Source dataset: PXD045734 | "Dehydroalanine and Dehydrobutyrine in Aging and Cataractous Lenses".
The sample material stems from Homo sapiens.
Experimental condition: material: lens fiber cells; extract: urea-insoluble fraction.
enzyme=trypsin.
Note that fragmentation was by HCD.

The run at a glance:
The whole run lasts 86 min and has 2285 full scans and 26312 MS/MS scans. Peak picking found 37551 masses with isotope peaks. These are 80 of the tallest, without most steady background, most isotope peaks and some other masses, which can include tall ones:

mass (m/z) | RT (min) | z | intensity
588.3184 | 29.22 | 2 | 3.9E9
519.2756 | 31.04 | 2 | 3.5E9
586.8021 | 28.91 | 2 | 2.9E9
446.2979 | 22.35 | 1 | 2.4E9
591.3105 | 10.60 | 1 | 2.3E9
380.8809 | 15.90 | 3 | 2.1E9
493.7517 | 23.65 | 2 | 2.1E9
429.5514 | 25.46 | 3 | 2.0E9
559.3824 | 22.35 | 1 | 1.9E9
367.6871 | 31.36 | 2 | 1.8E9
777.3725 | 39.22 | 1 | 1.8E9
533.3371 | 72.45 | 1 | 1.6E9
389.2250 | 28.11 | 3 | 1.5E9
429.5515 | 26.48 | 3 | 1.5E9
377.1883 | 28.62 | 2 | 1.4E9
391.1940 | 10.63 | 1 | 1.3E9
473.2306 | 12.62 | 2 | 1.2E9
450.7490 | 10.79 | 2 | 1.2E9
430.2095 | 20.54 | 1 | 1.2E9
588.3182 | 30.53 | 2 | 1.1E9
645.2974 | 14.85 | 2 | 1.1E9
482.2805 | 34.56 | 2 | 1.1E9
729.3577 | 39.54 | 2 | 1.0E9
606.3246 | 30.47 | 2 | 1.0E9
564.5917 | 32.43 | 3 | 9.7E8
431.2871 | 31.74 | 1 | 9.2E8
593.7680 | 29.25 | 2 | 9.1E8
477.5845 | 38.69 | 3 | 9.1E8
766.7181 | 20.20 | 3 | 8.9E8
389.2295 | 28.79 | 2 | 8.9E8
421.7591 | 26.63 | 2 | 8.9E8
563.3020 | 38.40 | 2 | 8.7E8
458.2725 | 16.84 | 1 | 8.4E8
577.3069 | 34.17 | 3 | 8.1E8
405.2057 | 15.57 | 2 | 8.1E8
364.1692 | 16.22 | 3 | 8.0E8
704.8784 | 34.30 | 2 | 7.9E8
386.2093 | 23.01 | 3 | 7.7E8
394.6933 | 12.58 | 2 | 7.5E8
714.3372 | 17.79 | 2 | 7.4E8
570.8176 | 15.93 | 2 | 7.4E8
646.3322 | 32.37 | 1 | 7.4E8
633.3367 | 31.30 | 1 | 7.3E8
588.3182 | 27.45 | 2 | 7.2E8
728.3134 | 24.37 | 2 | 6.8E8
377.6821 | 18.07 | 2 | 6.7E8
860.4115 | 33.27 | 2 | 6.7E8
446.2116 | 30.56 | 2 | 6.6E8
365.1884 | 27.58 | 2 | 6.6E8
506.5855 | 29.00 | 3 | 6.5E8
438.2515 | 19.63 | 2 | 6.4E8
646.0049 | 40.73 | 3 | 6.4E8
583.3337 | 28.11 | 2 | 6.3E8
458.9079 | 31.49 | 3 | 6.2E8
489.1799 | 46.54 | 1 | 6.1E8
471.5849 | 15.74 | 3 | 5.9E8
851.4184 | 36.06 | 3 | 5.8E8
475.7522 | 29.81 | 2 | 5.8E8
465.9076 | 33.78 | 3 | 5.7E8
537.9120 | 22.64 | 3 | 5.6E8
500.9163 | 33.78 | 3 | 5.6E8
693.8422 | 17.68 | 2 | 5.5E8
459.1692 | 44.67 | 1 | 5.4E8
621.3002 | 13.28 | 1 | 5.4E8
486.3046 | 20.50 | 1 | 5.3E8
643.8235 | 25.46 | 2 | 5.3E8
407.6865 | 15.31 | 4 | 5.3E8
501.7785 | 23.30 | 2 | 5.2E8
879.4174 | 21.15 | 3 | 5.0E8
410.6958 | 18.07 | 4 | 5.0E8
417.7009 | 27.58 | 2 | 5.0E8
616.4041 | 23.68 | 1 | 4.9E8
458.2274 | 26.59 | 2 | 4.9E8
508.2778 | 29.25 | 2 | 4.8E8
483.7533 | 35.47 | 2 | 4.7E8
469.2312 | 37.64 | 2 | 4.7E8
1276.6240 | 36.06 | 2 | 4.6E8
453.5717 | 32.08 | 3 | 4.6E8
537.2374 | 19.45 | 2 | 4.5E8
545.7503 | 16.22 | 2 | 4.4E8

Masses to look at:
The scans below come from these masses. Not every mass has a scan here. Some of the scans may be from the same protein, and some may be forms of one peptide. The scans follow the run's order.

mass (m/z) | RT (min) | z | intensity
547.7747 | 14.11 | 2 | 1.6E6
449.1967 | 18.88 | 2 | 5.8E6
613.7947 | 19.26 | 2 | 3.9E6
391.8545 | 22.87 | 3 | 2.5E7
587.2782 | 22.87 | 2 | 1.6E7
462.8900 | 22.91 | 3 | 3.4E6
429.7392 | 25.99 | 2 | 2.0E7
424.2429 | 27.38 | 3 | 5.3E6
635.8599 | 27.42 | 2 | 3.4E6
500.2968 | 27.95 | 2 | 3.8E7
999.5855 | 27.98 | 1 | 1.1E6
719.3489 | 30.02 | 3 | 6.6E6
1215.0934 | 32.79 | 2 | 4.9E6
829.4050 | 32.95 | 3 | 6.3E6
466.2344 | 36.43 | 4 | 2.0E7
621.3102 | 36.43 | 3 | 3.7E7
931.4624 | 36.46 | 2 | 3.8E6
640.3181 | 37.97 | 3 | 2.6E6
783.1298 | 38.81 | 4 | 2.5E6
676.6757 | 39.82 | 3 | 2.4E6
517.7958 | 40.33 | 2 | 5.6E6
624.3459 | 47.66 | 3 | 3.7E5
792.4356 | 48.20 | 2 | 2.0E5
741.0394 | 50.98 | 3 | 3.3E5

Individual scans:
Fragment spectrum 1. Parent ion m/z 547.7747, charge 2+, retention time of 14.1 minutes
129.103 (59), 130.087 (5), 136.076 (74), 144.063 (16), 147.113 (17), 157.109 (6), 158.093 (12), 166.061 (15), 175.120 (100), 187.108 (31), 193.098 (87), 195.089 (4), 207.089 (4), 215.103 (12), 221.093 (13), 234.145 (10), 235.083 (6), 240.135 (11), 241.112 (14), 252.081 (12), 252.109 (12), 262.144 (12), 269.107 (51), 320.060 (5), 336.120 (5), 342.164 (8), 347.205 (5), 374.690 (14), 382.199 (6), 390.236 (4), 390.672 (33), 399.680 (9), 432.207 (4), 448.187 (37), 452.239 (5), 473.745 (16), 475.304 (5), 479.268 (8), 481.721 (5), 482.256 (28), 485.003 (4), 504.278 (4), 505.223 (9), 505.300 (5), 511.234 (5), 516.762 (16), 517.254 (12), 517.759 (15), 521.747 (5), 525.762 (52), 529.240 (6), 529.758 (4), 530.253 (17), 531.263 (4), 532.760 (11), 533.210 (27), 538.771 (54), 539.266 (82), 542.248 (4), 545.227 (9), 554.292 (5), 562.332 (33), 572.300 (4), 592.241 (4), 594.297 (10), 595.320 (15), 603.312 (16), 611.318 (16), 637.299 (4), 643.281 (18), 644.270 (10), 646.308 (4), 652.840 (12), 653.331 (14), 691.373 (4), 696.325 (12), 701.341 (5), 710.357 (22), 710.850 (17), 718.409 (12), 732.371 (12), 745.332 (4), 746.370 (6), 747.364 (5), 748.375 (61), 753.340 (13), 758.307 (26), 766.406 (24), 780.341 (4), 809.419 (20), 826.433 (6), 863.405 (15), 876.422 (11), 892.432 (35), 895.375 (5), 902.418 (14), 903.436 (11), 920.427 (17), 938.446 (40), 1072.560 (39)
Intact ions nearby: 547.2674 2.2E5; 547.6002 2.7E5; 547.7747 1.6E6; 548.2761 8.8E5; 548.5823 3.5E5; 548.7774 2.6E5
Annotated peaks: 157.109 = y1-18, 158.093 = y1-17, 175.120 = y1, 241.112 = a2, 269.107 = b2, 347.205 = y3, 473.745 = y8-17^2+, 475.304 = y4, 482.256 = y8^2+, 505.223 = a4, 533.210 = b4, 538.771 = prec-18^2+, 539.266 = prec-17^2+, 562.332 = y5, 696.325 = y6-17, 809.419 = y7-17, 826.433 = y7, 892.432 = a8, 902.418 = b8-18, 920.427 = b8
Top candidate: MHLESKATR + a sodium ion in place of a proton (+21.982 Da) (site open)
Estimated confidence: 0.90
Competing matches: none close
Source protein: Phakinin (BFSP2, Q13515)

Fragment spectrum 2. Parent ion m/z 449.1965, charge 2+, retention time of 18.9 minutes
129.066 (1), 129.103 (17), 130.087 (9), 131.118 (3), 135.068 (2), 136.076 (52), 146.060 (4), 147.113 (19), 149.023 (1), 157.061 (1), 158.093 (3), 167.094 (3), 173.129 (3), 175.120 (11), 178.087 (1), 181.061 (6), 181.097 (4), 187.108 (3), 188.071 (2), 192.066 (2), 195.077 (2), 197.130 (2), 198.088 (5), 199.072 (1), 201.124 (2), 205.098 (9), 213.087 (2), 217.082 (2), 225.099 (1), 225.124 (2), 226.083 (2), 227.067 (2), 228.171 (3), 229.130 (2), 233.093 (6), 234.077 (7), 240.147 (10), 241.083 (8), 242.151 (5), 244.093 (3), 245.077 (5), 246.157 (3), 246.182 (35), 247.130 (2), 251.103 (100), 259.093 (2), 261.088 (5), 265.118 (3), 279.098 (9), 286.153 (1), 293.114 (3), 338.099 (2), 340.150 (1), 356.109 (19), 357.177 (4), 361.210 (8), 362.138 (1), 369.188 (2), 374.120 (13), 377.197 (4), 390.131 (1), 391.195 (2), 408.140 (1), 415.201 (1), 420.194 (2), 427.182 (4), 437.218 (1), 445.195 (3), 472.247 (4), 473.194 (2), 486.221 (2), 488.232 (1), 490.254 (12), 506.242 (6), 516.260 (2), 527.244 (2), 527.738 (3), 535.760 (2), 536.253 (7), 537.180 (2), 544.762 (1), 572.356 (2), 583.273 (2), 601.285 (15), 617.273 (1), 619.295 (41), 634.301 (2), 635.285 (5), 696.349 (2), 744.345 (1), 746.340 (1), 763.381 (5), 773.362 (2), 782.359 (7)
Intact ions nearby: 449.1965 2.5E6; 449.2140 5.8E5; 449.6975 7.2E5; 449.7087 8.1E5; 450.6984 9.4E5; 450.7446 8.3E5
Annotated peaks: 129.103 = y1-18, 130.087 = y1-17, 136.076 = imm Y, 147.113 = y1, 217.082 = internal-ED-28, 227.067 = internal-ED-18, 228.171 = y2-18, 241.083 = internal-EE-18, 245.077 = internal-ED, 246.182 = y2, 251.103 = a2, 259.093 = internal-EE, 261.088 = b2-18, 265.118 = internal-YE-28, 279.098 = b2, 293.114 = internal-YE, 356.109 = internal-EED-18, 361.210 = y3, 374.120 = internal-EED, 390.131 = b3-18, 408.140 = b3, 490.254 = y4, 537.180 = b4, 601.285 = y5-18, 619.295 = y5, 782.359 = y6
Top candidate: N(+0.98)YEEDVK
Estimated confidence: 0.99
Competing matches: none close
Source protein: Phakinin (BFSP2, Q13515)

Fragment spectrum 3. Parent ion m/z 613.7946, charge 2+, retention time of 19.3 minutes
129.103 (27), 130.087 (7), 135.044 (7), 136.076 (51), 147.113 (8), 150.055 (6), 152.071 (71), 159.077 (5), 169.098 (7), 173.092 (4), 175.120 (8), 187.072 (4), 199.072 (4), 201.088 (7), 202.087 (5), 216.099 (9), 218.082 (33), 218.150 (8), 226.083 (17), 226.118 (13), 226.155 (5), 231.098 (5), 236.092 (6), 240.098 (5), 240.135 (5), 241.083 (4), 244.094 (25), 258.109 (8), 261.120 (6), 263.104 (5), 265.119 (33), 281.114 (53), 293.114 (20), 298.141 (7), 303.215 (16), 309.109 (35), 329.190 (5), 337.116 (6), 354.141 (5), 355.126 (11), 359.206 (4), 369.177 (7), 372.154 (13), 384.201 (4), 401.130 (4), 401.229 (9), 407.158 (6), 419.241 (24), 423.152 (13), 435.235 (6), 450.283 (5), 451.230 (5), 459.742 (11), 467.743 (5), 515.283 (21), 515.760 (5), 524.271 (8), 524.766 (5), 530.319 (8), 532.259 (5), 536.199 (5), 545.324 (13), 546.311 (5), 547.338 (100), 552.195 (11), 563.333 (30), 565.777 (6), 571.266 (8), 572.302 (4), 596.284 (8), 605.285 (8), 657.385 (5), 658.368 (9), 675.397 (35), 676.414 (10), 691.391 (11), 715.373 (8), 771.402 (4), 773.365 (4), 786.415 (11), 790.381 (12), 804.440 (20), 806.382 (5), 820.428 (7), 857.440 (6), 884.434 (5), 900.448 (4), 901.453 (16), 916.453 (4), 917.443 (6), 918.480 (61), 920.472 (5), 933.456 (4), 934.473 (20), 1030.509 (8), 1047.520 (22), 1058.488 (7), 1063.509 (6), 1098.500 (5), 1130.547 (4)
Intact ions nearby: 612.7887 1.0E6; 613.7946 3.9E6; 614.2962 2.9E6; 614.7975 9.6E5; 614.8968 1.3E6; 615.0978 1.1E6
Annotated peaks: none
Top candidate: no peptide assigned

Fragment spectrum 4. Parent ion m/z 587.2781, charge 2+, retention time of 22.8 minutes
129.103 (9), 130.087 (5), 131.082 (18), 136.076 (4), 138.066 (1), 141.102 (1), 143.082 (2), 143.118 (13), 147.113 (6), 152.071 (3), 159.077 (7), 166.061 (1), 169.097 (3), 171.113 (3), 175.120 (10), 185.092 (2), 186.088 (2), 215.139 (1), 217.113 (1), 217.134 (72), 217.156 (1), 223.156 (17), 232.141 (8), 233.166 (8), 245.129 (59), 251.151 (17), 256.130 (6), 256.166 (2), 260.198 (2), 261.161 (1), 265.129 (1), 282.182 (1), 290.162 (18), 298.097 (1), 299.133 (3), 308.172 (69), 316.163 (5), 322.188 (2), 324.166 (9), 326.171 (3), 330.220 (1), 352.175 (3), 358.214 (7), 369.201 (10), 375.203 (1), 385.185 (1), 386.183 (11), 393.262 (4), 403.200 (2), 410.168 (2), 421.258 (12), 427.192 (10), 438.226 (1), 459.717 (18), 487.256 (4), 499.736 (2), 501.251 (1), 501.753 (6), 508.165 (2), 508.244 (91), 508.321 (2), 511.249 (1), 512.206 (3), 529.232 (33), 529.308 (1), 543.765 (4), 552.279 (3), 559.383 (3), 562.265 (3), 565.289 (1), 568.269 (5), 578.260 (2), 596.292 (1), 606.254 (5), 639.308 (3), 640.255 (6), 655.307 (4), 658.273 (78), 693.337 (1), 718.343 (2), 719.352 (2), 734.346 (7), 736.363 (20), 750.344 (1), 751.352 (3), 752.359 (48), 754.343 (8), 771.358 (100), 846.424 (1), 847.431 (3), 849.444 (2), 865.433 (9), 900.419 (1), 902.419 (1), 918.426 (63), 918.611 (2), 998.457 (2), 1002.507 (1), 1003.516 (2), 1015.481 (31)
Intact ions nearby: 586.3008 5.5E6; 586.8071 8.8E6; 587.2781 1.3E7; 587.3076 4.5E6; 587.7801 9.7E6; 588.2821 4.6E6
Annotated peaks: 131.082 = a2, 141.102 = internal-AP-28, 159.077 = b2, 169.097 = internal-AP, 175.120 = y1, 217.134 = internal-PF-28, 232.141 = y2, 233.166 = internal-FI-28, 245.129 = internal-PF, 256.130 = b3, 261.161 = internal-FI, 298.097 = internal-C(+57.02)H, 352.175 = y3-17, 358.214 = internal-PFI, 369.201 = y3, 375.203 = a4, 385.185 = b4-18, 386.183 = y6^2+, 403.200 = b4, 459.717 = y7^2+, 487.256 = internal-PFIE, 499.736 = y8-17^2+, 508.244 = y8^2+, 512.206 = y4-17, 529.232 = y4, 543.765 = y9^2+, 658.273 = y5, 771.358 = y6, 900.419 = y7-18, 918.426 = y7, 998.457 = y8-17, 1015.481 = y8
Top candidate: SAPFIEC(+57.02)HGR
Estimated confidence: 0.99
Competing matches: none close
Source protein: Collagen alpha-1(IV) chain (COL4A1, P02462) (or a close relative)

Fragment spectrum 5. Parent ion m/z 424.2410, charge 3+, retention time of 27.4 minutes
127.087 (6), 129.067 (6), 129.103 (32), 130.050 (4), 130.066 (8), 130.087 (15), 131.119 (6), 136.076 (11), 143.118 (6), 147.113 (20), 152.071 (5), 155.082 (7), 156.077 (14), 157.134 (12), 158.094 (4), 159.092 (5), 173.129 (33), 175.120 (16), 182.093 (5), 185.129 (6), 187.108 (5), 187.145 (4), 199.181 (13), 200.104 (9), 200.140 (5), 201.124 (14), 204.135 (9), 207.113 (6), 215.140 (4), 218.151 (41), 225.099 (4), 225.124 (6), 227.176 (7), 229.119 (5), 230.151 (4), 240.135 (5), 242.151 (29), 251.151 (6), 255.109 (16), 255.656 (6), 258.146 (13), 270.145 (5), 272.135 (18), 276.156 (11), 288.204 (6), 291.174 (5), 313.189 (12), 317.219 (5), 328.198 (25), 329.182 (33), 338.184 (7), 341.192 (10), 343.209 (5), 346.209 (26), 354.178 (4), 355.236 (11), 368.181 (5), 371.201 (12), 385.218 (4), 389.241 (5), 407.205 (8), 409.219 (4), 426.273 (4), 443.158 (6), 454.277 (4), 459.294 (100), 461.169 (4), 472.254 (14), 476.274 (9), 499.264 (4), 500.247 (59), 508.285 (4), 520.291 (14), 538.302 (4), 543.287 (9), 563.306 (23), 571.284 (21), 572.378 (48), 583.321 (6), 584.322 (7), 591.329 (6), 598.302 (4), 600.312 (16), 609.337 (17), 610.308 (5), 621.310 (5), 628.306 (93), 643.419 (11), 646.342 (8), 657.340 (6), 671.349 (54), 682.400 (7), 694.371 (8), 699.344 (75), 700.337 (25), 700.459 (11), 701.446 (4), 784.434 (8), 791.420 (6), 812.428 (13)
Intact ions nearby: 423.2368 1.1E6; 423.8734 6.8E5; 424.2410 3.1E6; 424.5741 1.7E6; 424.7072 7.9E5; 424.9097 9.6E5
Annotated peaks: 129.067 = internal-AG, 129.103 = y1-18, 130.087 = y1-17, 147.113 = y1, 157.134 = internal-AL-28, 185.129 = internal-AL, 199.181 = internal-LL-28, 200.104 = internal-QA, 200.140 = y2-18, 201.124 = y2-17, 218.151 = y2, 227.176 = internal-LL, 229.119 = internal-VE, 230.151 = y4^2+, 242.151 = internal-LQ, 255.109 = b2-17, 272.135 = b2, 313.189 = internal-LQA, 328.198 = y3-18, 329.182 = y3-17, 343.209 = a3, 346.209 = y3, 354.178 = b3-17, 355.236 = internal-LLQ, 371.201 = b3, 385.218 = internal-RVE, 426.273 = internal-ALLQ, 459.294 = y4, 472.254 = a4, 500.247 = b4, 543.287 = a5, 571.284 = b5, 572.378 = y5, 600.312 = a6, 628.306 = b6, 643.419 = y6, 671.349 = a7, 699.344 = b7, 784.434 = a8, 812.428 = b8
Top candidate: N(+0.98)RVEAGALLQAK
Estimated confidence: 0.99
Competing matches: none close
Source protein: Phakinin (BFSP2, Q13515)

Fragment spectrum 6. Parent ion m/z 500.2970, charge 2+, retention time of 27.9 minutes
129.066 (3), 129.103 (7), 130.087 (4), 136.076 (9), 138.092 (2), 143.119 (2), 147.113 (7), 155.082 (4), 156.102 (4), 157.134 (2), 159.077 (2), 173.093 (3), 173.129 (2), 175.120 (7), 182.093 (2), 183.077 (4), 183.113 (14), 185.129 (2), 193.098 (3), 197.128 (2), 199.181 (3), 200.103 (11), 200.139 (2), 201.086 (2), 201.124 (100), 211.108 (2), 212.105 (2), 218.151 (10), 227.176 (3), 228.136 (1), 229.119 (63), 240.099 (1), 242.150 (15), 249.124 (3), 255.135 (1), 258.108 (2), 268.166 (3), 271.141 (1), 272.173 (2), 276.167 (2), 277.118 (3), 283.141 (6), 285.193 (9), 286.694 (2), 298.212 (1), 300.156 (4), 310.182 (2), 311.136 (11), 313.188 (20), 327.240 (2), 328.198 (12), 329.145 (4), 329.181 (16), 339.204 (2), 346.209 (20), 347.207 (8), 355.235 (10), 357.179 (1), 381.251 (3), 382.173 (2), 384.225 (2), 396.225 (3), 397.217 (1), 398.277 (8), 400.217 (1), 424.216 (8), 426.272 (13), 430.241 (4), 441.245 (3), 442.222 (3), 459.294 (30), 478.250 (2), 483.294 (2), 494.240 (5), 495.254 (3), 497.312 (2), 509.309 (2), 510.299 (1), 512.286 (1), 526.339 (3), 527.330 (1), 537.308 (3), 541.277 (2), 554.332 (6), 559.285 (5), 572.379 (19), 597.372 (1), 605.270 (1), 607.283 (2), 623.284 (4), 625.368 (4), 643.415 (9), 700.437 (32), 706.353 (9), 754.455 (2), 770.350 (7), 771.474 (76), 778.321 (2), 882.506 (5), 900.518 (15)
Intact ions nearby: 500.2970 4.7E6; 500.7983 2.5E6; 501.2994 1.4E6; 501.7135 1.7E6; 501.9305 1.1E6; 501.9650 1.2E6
Against scan 5, this peptide measures about 271.12 Da lighter. Shared peaks include that scan's y1, y2, y3, y4, y5 and y6. Shifted by that mass: scan 5's b4 to 229.119 (b2 here), b5 to 300.156 (b3 here), b6 to 357.179 (b4 here).
Annotated peaks: 129.066 = internal-AG, 129.103 = y1-18, 130.087 = y1-17, 147.113 = y1, 157.134 = internal-AL-28, 173.093 = internal-EA-28, 183.077 = internal-EA-18, 185.129 = internal-AL, 199.181 = internal-LL-28, 200.103 = internal-QA, 200.139 = y2-18, 201.086 = internal-EA, 201.124 = a2, 211.108 = b2-18, 218.151 = y2, 227.176 = internal-LL, 229.119 = b2, 240.099 = internal-EAG-18, 242.150 = internal-LQ, 258.108 = internal-EAG, 286.694 = y5^2+, 298.212 = internal-ALL, 300.156 = b3, 313.188 = internal-LQA, 328.198 = y3-18, 329.145 = internal-EAGA, 329.181 = y3-17, 346.209 = y3, 355.235 = internal-LLQ, 357.179 = b4, 426.272 = internal-ALLQ, 459.294 = y4, 572.379 = y5, 643.415 = y6, 700.437 = y7, 754.455 = y8-17, 771.474 = y8, 882.506 = y9-18, 900.518 = y9
Top candidate: VEAGALLQAK
Estimated confidence: 0.99
Competing matches: none close
Source protein: Phakinin (BFSP2, Q13515)

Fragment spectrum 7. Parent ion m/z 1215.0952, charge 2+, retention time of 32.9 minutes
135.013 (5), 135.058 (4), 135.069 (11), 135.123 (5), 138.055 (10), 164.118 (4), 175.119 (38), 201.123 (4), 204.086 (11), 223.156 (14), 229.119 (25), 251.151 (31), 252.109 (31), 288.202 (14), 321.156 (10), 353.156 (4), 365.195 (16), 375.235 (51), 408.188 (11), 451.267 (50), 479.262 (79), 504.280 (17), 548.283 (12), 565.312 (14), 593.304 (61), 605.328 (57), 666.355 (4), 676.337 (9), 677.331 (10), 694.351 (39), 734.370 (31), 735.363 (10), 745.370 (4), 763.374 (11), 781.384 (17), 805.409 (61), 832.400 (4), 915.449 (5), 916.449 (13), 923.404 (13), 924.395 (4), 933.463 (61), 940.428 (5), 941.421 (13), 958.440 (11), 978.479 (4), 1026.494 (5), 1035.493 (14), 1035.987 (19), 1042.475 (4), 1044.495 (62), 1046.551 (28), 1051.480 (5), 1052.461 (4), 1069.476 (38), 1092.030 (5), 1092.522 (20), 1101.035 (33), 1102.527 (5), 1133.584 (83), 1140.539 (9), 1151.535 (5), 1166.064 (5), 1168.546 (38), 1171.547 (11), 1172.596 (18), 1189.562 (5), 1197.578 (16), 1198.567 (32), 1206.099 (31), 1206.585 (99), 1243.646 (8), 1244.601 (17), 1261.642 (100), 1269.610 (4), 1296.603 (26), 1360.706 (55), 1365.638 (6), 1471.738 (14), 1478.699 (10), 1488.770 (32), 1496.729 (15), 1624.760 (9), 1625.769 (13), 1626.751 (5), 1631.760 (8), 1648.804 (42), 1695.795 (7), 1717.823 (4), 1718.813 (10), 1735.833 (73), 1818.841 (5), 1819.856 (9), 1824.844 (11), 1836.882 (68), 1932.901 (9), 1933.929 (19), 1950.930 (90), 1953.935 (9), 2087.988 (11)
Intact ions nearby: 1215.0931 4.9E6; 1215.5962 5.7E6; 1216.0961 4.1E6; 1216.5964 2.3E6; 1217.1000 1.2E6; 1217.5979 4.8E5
Annotated peaks: 175.119 = y1, 201.123 = a2, 223.156 = internal-LH-28, 229.119 = b2, 251.151 = internal-LH, 252.109 = internal-HN, 288.202 = y2, 353.156 = internal-HNT, 365.195 = internal-LHN, 375.235 = y3, 451.267 = a4, 479.262 = b4, 504.280 = y4, 565.312 = a5, 593.304 = b5, 605.328 = y5, 666.355 = a6, 676.337 = b6-18, 677.331 = b6-17, 694.351 = b6, 734.370 = y6, 763.374 = b7-18, 781.384 = b7, 805.409 = y7, 915.449 = y8-18, 916.449 = y8-17, 923.404 = b8-18, 924.395 = b8-17, 933.463 = y8, 941.421 = b8, 1035.493 = y18-18^2+, 1035.987 = y18-17^2+, 1044.495 = y18^2+, 1046.551 = y9, 1052.461 = b9-17, 1069.476 = b9, 1092.030 = y19-18^2+, 1092.522 = y19-17^2+, 1101.035 = y19^2+, 1133.584 = y10, 1168.546 = b10, 1206.099 = prec-18^2+, 1206.585 = prec-17^2+, 1243.646 = y11-18, 1244.601 = y11-17, 1261.642 = y11, 1296.603 = b11, 1360.706 = y12, 1365.638 = b12-18, 1471.738 = y13-17, 1478.699 = b13-18, 1488.770 = y13, 1496.729 = b13, 1624.760 = b14, 1625.769 = b14 isotope, 1631.760 = y14-17, 1648.804 = y14, 1717.823 = y15-18, 1718.813 = y15-17, 1735.833 = y15, 1819.856 = y16-17, 1824.844 = b16, 1836.882 = y16, 1932.901 = y17-18, 1950.930 = y17, 2087.988 = y18
Top candidate: VELHNTSC(+57.02)QVQSLQAETESLR
Estimated confidence: 0.99
Competing matches: none close
Source protein: Phakinin (BFSP2, Q13515)

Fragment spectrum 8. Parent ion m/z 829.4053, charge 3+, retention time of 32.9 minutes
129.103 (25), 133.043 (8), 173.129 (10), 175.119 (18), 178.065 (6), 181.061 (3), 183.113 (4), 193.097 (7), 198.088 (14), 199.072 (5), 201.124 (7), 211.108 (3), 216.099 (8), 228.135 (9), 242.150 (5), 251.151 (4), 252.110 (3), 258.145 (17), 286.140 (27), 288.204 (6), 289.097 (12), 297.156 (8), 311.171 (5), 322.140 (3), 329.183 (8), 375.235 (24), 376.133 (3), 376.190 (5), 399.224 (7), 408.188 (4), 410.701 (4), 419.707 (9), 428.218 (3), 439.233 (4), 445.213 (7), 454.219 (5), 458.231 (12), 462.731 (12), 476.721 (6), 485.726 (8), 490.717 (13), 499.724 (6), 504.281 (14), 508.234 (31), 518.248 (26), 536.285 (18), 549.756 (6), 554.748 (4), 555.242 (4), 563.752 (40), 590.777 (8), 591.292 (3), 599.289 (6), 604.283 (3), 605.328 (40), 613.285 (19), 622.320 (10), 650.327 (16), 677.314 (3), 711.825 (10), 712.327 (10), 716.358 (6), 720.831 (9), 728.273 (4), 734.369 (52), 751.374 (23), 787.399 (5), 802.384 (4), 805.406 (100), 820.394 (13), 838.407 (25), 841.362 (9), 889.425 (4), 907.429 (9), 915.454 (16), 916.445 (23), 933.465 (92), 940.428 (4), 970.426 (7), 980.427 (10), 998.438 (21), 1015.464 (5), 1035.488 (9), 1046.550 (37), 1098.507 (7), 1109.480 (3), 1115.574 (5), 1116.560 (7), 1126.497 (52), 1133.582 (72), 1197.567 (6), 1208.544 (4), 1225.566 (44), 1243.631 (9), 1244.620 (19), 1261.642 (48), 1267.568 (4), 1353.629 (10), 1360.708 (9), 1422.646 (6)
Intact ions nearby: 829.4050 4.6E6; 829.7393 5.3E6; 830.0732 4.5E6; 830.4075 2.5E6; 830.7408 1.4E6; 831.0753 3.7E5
Annotated peaks: 129.103 = a1, 133.043 = imm C(cam), 173.129 = internal-SL-28, 175.119 = y1, 183.113 = internal-SL-18, 198.088 = internal-NT-18, 201.124 = internal-SL, 216.099 = internal-NT, 228.135 = internal-QV, 242.150 = internal-LQ, 251.151 = internal-LH, 252.110 = internal-HN, 258.145 = a2, 286.140 = b2, 288.204 = y2, 289.097 = internal-C(+57.02)Q, 311.171 = internal-QSL-18, 329.183 = internal-QSL, 375.235 = y3, 376.190 = b6^2+, 399.224 = b3, 410.701 = b7-18^2+, 419.707 = b7^2+, 458.231 = y8-18^2+, 490.717 = b8-18^2+, 499.724 = b8^2+, 504.281 = y4, 536.285 = b4, 554.748 = b9-18^2+, 555.242 = b9-17^2+, 563.752 = b9^2+, 604.283 = b10-18^2+, 605.328 = y5, 613.285 = b10^2+, 622.320 = y11-18^2+, 650.327 = b5, 677.314 = b11^2+, 711.825 = b12-18^2+, 712.327 = b12-18^2+ isotope, 716.358 = y6-18, 720.831 = b12^2+, 734.369 = y6, 751.374 = b6, 787.399 = y7-18, 805.406 = y7, 820.394 = b7-18, 838.407 = b7, 915.454 = y8-18, 916.445 = y8-17, 933.465 = y8, 980.427 = b8-18, 998.438 = b8, 1035.488 = y18-18^2+, 1046.550 = y9, 1098.507 = a9, 1109.480 = b9-17, 1115.574 = y10-18, 1116.560 = y10-17, 1126.497 = b9, 1133.582 = y10, 1197.567 = a10, 1208.544 = b10-17, 1225.566 = b10, 1243.631 = y11-18, 1244.620 = y11-17, 1261.642 = y11, 1353.629 = b11, 1360.708 = y12, 1422.646 = b12-18
Top candidate: (+57.02)-VELHNTSC(+57.02)QVQSLQAETESLR
Estimated confidence: 0.45
Competing matches: VE(+57.02)LHNTSC(+57.02)QVQSLQAETESLR (confidence 0.25); something else (confidence 0.30)
Positional isomers that this scan does not fully resolve.
Source protein: Phakinin (BFSP2, Q13515), if the peptide is right

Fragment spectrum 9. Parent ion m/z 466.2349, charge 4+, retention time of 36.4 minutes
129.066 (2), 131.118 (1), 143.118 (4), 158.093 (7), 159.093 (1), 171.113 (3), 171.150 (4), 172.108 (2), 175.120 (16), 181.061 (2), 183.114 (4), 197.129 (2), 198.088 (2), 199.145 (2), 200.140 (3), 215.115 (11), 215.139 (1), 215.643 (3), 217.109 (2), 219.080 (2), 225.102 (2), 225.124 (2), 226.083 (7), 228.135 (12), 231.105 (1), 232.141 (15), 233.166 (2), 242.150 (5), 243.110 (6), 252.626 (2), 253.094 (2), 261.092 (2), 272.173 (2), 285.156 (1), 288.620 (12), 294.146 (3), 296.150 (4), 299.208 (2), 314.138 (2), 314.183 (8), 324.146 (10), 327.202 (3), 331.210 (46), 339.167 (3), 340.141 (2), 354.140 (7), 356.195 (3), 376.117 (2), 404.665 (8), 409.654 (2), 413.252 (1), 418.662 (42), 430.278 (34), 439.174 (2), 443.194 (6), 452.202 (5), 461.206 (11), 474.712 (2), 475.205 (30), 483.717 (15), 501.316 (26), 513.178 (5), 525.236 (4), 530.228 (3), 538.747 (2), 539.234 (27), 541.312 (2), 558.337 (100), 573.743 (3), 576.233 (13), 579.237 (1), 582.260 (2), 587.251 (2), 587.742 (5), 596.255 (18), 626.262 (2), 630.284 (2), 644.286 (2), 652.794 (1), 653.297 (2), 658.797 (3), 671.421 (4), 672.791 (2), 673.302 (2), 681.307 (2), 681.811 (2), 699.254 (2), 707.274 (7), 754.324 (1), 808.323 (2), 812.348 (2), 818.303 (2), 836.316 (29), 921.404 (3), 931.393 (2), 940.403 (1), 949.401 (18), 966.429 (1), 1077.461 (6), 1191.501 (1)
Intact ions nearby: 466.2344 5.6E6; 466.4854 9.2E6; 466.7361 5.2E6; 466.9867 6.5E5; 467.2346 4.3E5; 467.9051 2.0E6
Annotated peaks: 129.066 = internal-GA, 143.118 = internal-LG-28, 158.093 = y1-17, 159.093 = imm W, 171.113 = internal-LG, 171.150 = internal-VV-28, 175.120 = y1, 199.145 = internal-VV, 200.140 = internal-NL-28, 215.115 = y2-17, 215.643 = y4^2+, 228.135 = internal-NL, 231.105 = b3^2+, 232.141 = y2, 242.150 = internal-LQ, 243.110 = internal-QN, 253.094 = internal-HD, 261.092 = internal-ME, 285.156 = internal-NLG, 288.620 = b4^2+, 296.150 = a2, 314.183 = y3-17, 324.146 = b2, 327.202 = internal-GAVV, 331.210 = y3, 354.140 = b5^2+, 356.195 = internal-LQN, 376.117 = internal-DME, 409.654 = b6-18^2+, 413.252 = y4-17, 418.662 = b6^2+, 430.278 = y4, 439.174 = internal-WHD, 443.194 = b3-18, 461.206 = b3, 475.205 = b7^2+, 501.316 = y5, 513.178 = internal-HDME, 530.228 = b8-18^2+, 539.234 = b8^2+, 541.312 = y6-17, 558.337 = y6, 576.233 = b4, 587.251 = b9-18^2+, 587.742 = b9-17^2+, 596.255 = b9^2+, 644.286 = b10-17^2+, 652.794 = b10^2+, 653.297 = b10^2+ isotope, 671.421 = y7, 672.791 = b11-17^2+, 681.307 = b11^2+, 681.811 = b11^2+ isotope, 707.274 = b5, 808.323 = a6, 818.303 = b6-18, 836.316 = b6, 921.404 = a7, 931.393 = b7-18, 949.401 = b7, 1077.461 = b8, 1191.501 = b9
Top candidate: HWHDMELQNLGAVVGR
Estimated confidence: 0.99
Competing matches: none close
Source protein: Phakinin (BFSP2, Q13515)

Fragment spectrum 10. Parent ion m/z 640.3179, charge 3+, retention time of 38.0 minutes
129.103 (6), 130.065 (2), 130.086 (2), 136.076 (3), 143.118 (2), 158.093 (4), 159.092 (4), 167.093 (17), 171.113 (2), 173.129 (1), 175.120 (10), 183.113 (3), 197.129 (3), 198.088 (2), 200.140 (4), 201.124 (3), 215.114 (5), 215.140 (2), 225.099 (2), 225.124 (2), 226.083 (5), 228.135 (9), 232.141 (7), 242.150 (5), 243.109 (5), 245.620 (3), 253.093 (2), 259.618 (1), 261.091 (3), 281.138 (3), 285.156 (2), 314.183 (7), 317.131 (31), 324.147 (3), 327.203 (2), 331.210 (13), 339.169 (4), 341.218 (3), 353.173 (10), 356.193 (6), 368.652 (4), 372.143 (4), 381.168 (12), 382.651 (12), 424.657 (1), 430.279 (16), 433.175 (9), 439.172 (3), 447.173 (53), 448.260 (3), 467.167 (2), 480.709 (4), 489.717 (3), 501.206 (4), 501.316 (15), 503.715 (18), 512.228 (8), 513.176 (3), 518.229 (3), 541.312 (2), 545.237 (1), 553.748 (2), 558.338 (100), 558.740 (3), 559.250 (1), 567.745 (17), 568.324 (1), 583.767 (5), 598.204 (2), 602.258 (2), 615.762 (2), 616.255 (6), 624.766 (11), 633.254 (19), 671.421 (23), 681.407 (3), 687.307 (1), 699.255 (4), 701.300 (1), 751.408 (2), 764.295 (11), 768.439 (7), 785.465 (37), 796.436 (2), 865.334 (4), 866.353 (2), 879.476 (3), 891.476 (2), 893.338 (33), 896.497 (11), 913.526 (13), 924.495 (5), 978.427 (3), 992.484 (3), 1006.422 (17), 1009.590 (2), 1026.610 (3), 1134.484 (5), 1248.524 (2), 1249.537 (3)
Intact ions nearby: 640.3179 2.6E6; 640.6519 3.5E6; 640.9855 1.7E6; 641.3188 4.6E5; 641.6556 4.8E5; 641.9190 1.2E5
Annotated peaks: 143.118 = internal-LG-28, 158.093 = y1-17, 159.092 = imm W, 167.093 = a1, 171.113 = internal-LG, 175.120 = y1, 200.140 = internal-NL-28, 215.114 = y2-17, 225.099 = internal-HD-28, 228.135 = internal-NL, 232.141 = y2, 242.150 = internal-LQ, 243.109 = internal-QN, 253.093 = internal-HD, 259.618 = b3^2+, 261.091 = internal-ME, 285.156 = internal-NLG, 314.183 = y3-17, 317.131 = b4^2+, 324.147 = internal-WH, 327.203 = internal-GAVV, 331.210 = y3, 341.218 = internal-LGAV, 353.173 = a2, 356.193 = internal-LQN, 381.168 = b2, 382.651 = b5^2+, 430.279 = y4, 439.172 = internal-WHD, 447.173 = b6^2+, 501.316 = y5, 503.715 = b7^2+, 513.176 = internal-HDME, 518.229 = b3, 541.312 = y6-17, 558.338 = y6, 558.740 = b8-18^2+, 567.745 = b8^2+, 615.762 = b9-18^2+, 616.255 = b9-17^2+, 624.766 = b9^2+, 633.254 = b4, 671.421 = y7, 701.300 = b11-17^2+, 764.295 = b5, 768.439 = y8-17, 785.465 = y8, 893.338 = b6, 896.497 = y9-17, 913.526 = y9, 978.427 = a7, 1006.422 = b7, 1009.590 = y10-17, 1026.610 = y10, 1134.484 = b8, 1248.524 = b9, 1249.537 = b9 isotope
Top candidate: (+57.02)-HWHDMELQNLGAVVGR
Estimated confidence: 0.50
Competing matches: H(+57.02)WHDMELQNLGAVVGR (confidence 0.15); HWH(+57.02)DMELQNLGAVVGR (confidence 0.10); something else (confidence 0.25)
Positional isomers that this scan does not fully resolve.
Source protein: Phakinin (BFSP2, Q13515), if the peptide is right

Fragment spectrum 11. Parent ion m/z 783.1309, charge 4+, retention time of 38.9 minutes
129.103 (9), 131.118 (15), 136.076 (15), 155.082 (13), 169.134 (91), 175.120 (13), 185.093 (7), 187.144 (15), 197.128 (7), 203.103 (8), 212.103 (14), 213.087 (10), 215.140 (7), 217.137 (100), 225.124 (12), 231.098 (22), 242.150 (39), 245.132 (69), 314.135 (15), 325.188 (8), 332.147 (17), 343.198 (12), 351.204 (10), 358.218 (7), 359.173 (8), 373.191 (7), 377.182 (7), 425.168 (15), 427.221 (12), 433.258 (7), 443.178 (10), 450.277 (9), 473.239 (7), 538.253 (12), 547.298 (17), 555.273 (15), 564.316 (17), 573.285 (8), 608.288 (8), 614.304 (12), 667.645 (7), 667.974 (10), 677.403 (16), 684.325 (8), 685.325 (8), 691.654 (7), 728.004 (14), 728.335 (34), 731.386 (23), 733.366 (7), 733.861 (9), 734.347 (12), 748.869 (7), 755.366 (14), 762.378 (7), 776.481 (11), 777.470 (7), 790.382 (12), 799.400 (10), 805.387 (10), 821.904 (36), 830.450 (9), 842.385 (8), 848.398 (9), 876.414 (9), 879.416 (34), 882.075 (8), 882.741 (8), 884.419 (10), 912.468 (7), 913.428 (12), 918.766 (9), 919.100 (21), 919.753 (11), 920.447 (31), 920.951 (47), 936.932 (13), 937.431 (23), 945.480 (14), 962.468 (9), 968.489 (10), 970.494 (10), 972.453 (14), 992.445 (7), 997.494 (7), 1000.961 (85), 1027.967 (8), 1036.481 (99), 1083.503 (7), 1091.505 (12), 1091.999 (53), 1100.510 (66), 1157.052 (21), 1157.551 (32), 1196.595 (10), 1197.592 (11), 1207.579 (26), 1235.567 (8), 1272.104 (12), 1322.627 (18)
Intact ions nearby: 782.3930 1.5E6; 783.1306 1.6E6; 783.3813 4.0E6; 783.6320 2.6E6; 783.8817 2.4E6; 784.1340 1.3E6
Annotated peaks: 136.076 = imm Y, 175.120 = y1, 187.144 = internal-TI-28, 197.128 = internal-TI-18, 203.103 = internal-TE-28, 213.087 = internal-TE-18, 215.140 = internal-TI, 217.137 = a2, 231.098 = internal-TE, 242.150 = internal-LQ, 245.132 = b2, 314.135 = internal-TET-18, 325.188 = internal-LQT-18, 332.147 = internal-TET, 343.198 = internal-LQT, 358.218 = b3, 373.191 = internal-MLQ, 547.298 = y4, 667.645 = y16^3+, 667.974 = y16^3+ isotope, 684.325 = y10^2+, 790.382 = y6, 799.400 = b7-18, 805.387 = y20^3+, 821.904 = y12^2+, 848.398 = y21^3+, 879.416 = y13^2+, 882.075 = y22^3+, 936.932 = y14^2+, 937.431 = y14^2+ isotope, 962.468 = y24^3+, 972.453 = y15^2+, 992.445 = y16-17^2+, 1000.961 = y16^2+, 1027.967 = y17-17^2+, 1036.481 = y17^2+, 1091.505 = y18-18^2+, 1091.999 = y18-17^2+, 1100.510 = y18^2+, 1157.052 = y19^2+, 1157.551 = y19^2+ isotope, 1207.579 = y20^2+, 1272.104 = y21^2+, 1322.627 = y22^2+
Top candidate: LMLQTETIQAGADDFKERYENEQPFR
Estimated confidence: 0.99
Competing matches: none close
Source protein: Phakinin (BFSP2, Q13515)

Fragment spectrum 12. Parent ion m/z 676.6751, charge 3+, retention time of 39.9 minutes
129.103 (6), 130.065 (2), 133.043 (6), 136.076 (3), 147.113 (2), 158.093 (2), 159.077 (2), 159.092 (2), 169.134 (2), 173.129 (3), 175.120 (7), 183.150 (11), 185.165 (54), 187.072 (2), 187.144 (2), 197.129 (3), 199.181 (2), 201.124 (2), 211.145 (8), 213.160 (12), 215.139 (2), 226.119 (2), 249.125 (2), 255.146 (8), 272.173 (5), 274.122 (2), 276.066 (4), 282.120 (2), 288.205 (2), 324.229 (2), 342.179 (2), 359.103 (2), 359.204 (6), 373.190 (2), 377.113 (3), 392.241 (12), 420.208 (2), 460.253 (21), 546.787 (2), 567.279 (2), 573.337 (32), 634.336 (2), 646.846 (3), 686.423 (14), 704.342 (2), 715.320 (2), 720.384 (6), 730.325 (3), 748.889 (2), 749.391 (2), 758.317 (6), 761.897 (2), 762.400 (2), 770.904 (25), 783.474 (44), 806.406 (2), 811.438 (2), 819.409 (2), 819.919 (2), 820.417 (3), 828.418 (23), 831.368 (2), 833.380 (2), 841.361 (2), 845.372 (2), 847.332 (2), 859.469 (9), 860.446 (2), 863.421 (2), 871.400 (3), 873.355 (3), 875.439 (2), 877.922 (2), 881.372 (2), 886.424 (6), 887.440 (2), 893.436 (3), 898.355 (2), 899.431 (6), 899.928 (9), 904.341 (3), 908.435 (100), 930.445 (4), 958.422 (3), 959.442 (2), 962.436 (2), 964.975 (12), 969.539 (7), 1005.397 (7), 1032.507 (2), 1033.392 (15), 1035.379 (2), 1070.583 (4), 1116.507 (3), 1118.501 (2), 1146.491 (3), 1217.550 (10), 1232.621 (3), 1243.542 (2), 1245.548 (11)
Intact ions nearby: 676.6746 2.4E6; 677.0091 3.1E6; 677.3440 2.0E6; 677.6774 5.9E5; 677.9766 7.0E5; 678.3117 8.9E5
Annotated peaks: none
Top candidate: none found

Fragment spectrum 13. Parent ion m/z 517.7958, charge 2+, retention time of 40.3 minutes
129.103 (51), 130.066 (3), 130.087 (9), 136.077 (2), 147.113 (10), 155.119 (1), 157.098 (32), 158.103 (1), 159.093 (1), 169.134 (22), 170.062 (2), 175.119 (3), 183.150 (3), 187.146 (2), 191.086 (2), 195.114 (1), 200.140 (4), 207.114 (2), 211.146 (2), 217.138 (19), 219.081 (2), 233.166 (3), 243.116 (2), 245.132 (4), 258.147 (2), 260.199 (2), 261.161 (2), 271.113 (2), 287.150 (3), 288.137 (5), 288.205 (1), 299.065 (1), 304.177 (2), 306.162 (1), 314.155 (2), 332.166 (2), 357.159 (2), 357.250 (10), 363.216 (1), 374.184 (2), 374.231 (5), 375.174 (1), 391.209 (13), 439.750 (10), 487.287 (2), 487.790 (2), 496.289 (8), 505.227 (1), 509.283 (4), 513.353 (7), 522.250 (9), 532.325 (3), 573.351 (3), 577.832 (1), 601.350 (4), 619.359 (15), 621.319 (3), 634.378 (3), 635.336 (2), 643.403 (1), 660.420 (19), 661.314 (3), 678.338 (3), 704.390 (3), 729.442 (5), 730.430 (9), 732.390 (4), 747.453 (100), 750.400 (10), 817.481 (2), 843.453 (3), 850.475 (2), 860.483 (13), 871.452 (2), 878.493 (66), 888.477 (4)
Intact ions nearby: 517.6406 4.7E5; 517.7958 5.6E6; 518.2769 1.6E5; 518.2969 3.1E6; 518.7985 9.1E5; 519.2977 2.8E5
Annotated peaks: 129.103 = a1, 130.087 = y1-17, 147.113 = y1, 157.098 = b1, 158.103 = b1 isotope, 183.150 = internal-PI-28, 191.086 = internal-MS-28, 211.146 = internal-PI, 219.081 = internal-MS, 260.199 = y2, 288.137 = b2, 304.177 = internal-FR, 357.159 = b3-18, 357.250 = y3, 374.231 = y6^2+, 375.174 = b3, 391.209 = internal-SFR, 439.750 = y7^2+, 509.283 = prec-17^2+, 513.353 = y4, 522.250 = internal-MSFR, 660.420 = y5, 661.314 = b5-17, 678.338 = b5, 729.442 = y6-18, 730.430 = y6-17, 747.453 = y6, 860.483 = y7-18, 871.452 = b7-17, 878.493 = y7, 888.477 = b7
Top candidate: (+43.01)-LMSFRPIK
Estimated confidence: 0.85
Competing matches: something else (confidence 0.15)
Source protein: Beta-crystallin B1 (CRYBB1, P53674)

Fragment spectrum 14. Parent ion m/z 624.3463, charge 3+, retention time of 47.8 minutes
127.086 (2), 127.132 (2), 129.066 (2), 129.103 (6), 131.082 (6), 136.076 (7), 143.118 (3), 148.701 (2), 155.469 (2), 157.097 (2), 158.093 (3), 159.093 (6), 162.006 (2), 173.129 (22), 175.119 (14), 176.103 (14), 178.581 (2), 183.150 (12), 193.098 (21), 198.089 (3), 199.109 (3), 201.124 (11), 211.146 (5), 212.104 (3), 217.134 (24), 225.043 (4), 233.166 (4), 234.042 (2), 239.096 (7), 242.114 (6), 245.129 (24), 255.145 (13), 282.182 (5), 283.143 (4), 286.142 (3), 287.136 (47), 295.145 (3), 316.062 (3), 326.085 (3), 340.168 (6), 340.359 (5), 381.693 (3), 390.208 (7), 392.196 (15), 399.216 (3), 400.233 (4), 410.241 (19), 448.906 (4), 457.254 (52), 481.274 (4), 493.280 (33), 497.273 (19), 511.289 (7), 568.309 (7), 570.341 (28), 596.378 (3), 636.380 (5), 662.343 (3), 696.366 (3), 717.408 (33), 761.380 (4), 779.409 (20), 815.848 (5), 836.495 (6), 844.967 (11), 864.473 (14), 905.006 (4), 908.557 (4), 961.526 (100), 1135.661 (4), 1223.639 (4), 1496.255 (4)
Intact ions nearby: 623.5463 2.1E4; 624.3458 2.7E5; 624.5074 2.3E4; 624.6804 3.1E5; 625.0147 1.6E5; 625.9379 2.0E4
Annotated peaks: 129.066 = internal-GA, 131.082 = a1, 158.093 = y1-17, 175.119 = y1, 183.150 = internal-PL-28, 211.146 = internal-PL, 217.134 = internal-PF-28, 245.129 = internal-PF, 255.145 = y2-17, 282.182 = internal-PLA, 283.143 = internal-GGAP, 287.136 = b2, 295.145 = internal-FF, 392.196 = internal-PFF, 400.233 = y4, 410.241 = internal-QPLA, 457.254 = y5, 481.274 = y9^2+, 497.273 = b4, 511.289 = internal-PLAQT, 568.309 = b5, 570.341 = y6, 696.366 = b6, 717.408 = y7, 779.409 = b7-18, 864.473 = y8, 961.526 = y9
Top candidate: (+57.02)-TQPLAQTLPFFLGGAPR
Estimated confidence: 0.70
Competing matches: something else (confidence 0.30)
Source protein: Lens epithelial cell protein LEP503 (LENEP, Q9Y5L5), if the peptide is right

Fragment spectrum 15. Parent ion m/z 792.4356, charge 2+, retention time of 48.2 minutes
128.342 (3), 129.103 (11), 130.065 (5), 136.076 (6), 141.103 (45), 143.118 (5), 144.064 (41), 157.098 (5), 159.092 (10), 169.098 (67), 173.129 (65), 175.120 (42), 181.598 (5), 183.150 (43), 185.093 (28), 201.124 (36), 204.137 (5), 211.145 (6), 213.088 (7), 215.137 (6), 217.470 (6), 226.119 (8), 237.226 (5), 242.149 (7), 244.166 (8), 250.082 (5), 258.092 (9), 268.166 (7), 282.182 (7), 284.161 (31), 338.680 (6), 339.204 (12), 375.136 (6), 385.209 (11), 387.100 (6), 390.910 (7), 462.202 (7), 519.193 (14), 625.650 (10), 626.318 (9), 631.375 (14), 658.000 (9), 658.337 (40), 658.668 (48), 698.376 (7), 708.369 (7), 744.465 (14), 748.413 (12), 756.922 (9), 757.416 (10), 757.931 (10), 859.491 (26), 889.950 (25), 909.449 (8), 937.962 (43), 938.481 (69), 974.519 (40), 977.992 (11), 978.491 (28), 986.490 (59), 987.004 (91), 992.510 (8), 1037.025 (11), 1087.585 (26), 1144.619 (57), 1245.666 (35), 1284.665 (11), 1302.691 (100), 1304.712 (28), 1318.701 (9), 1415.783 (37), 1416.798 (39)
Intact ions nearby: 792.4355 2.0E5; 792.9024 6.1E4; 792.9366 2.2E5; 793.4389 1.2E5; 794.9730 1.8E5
Annotated peaks: 141.103 = a2, 169.098 = b2, 175.120 = y1, 268.166 = internal-PIG, 282.182 = b3, 339.204 = b4, 631.375 = y5, 744.465 = y6, 748.413 = y14-17^2+, 756.922 = y14^2+, 859.491 = y7, 974.519 = y8, 1144.619 = y10, 1245.666 = y11, 1302.691 = y12, 1415.783 = y13, 1416.798 = y13 isotope
Top candidate: APIGTGLDDILETIR
Estimated confidence: 0.99
Competing matches: none close
Source protein: Phakinin (BFSP2, Q13515)

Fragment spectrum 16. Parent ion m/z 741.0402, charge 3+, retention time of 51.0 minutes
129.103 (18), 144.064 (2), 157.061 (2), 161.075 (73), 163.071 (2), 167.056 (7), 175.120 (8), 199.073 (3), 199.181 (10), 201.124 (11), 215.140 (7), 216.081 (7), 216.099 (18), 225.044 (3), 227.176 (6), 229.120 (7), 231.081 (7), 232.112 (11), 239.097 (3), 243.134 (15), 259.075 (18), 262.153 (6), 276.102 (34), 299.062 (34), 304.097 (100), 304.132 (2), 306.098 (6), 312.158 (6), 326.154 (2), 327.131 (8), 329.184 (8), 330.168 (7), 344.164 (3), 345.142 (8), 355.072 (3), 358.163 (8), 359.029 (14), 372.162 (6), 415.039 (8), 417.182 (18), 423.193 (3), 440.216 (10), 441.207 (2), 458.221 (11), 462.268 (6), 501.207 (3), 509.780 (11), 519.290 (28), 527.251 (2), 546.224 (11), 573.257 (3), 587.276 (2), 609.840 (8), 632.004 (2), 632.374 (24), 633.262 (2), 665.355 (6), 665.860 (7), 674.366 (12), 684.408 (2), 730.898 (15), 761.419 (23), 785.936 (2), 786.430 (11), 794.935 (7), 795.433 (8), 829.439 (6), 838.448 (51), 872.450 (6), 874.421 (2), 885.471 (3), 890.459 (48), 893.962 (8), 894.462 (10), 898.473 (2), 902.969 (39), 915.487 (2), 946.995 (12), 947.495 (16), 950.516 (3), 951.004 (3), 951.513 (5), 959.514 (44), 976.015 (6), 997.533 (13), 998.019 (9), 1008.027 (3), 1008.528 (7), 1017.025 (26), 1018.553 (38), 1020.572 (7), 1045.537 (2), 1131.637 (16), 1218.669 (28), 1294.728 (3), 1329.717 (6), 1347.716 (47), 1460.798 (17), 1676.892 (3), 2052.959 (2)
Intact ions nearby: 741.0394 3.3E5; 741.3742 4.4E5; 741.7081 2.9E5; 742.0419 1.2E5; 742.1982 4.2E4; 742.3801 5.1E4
Annotated peaks: 161.075 = a1, 175.120 = y1, 201.124 = internal-SL, 215.140 = internal-LE-28, 216.099 = internal-SQ, 229.120 = internal-DL, 243.134 = internal-LE, 262.153 = y2, 276.102 = a2, 304.097 = b2, 312.158 = internal-LES-18, 327.131 = internal-ESQ-18, 329.184 = internal-SQI, 330.168 = internal-LES, 345.142 = internal-ESQ, 358.163 = internal-DLE, 417.182 = b3, 462.268 = y4, 509.780 = y9^2+, 519.290 = y5, 546.224 = b4, 609.840 = y11^2+, 632.374 = y6, 633.262 = b5, 665.355 = y12-18^2+, 665.860 = y12-18^2+ isotope, 674.366 = y12^2+, 730.898 = y13^2+, 761.419 = y7, 785.936 = y14-18^2+, 794.935 = y14^2+, 795.433 = y14^2+ isotope, 829.439 = y15-18^2+, 838.448 = y15^2+, 872.450 = y8-18, 890.459 = y8, 893.962 = y16-18^2+, 894.462 = y16-17^2+, 902.969 = y16^2+, 950.516 = y17-18^2+, 951.004 = y17-17^2+, 951.513 = y17-17^2+ isotope, 959.514 = y17^2+, 1008.027 = y18-18^2+, 1008.528 = y18-18^2+ isotope, 1017.025 = y18^2+, 1018.553 = y9, 1131.637 = y10, 1218.669 = y11, 1329.717 = y12-18, 1347.716 = y12, 1460.798 = y13
Top candidate: (+57.02)-MDLESQIESLKEELGSLSR
Estimated confidence: 0.60
Competing matches: MD(+57.02)LESQIESLKEELGSLSR (confidence 0.05); something else (confidence 0.35)
Positional isomers that this scan does not fully resolve.
Source protein: Phakinin (BFSP2, Q13515), if the peptide is right

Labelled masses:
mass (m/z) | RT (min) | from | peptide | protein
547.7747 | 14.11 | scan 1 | MHLESKATR and a sodium ion in place of a proton (+21.982 Da), position not fixed by the fragments | BFSP2
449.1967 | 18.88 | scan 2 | N(+0.98)YEEDVK | BFSP2
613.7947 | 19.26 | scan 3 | unlabelled | -
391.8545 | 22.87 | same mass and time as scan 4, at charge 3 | SAPFIEC(+57.02)HGR | COL4A1 (or a close relative)
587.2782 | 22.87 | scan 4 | SAPFIEC(+57.02)HGR | COL4A1 (or a close relative)
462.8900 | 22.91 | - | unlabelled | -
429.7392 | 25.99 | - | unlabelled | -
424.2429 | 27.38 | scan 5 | N(+0.98)RVEAGALLQAK | BFSP2
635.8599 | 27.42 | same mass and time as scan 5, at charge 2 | N(+0.98)RVEAGALLQAK | BFSP2
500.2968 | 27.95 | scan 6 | VEAGALLQAK | BFSP2
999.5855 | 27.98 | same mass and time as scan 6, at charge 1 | VEAGALLQAK | BFSP2
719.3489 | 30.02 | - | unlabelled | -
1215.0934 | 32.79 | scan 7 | VELHNTSC(+57.02)QVQSLQAETESLR | BFSP2
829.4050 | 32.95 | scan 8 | (+57.02)-VELHNTSC(+57.02)QVQSLQAETESLR (only a guess) | BFSP2, if the peptide is right
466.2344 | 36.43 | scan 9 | HWHDMELQNLGAVVGR | BFSP2
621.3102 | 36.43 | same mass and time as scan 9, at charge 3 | HWHDMELQNLGAVVGR | BFSP2
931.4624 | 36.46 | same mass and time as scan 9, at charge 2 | HWHDMELQNLGAVVGR | BFSP2
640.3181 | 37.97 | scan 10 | (+57.02)-HWHDMELQNLGAVVGR (only a guess) | BFSP2, if the peptide is right
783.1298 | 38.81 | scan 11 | LMLQTETIQAGADDFKERYENEQPFR | BFSP2
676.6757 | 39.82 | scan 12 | unlabelled | -
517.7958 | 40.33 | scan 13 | (+43.01)-LMSFRPIK | CRYBB1
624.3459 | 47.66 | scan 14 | (+57.02)-TQPLAQTLPFFLGGAPR (uncertain) | LENEP, if the peptide is right
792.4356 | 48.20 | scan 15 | APIGTGLDDILETIR | BFSP2
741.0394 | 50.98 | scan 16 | (+57.02)-MDLESQIESLKEELGSLSR (uncertain) | BFSP2, if the peptide is right

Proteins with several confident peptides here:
- Scans 1, 2, 5, 6, 7, 9, 11 and 15: 8 peptides of Phakinin (BFSP2, Q13515). These scans cover residues 138-146, 174-199, 240-246, 262-276, 286-297, 319-339 and 354-369 of its 415 residues. Scans 8, 10 and 16 may belong here too.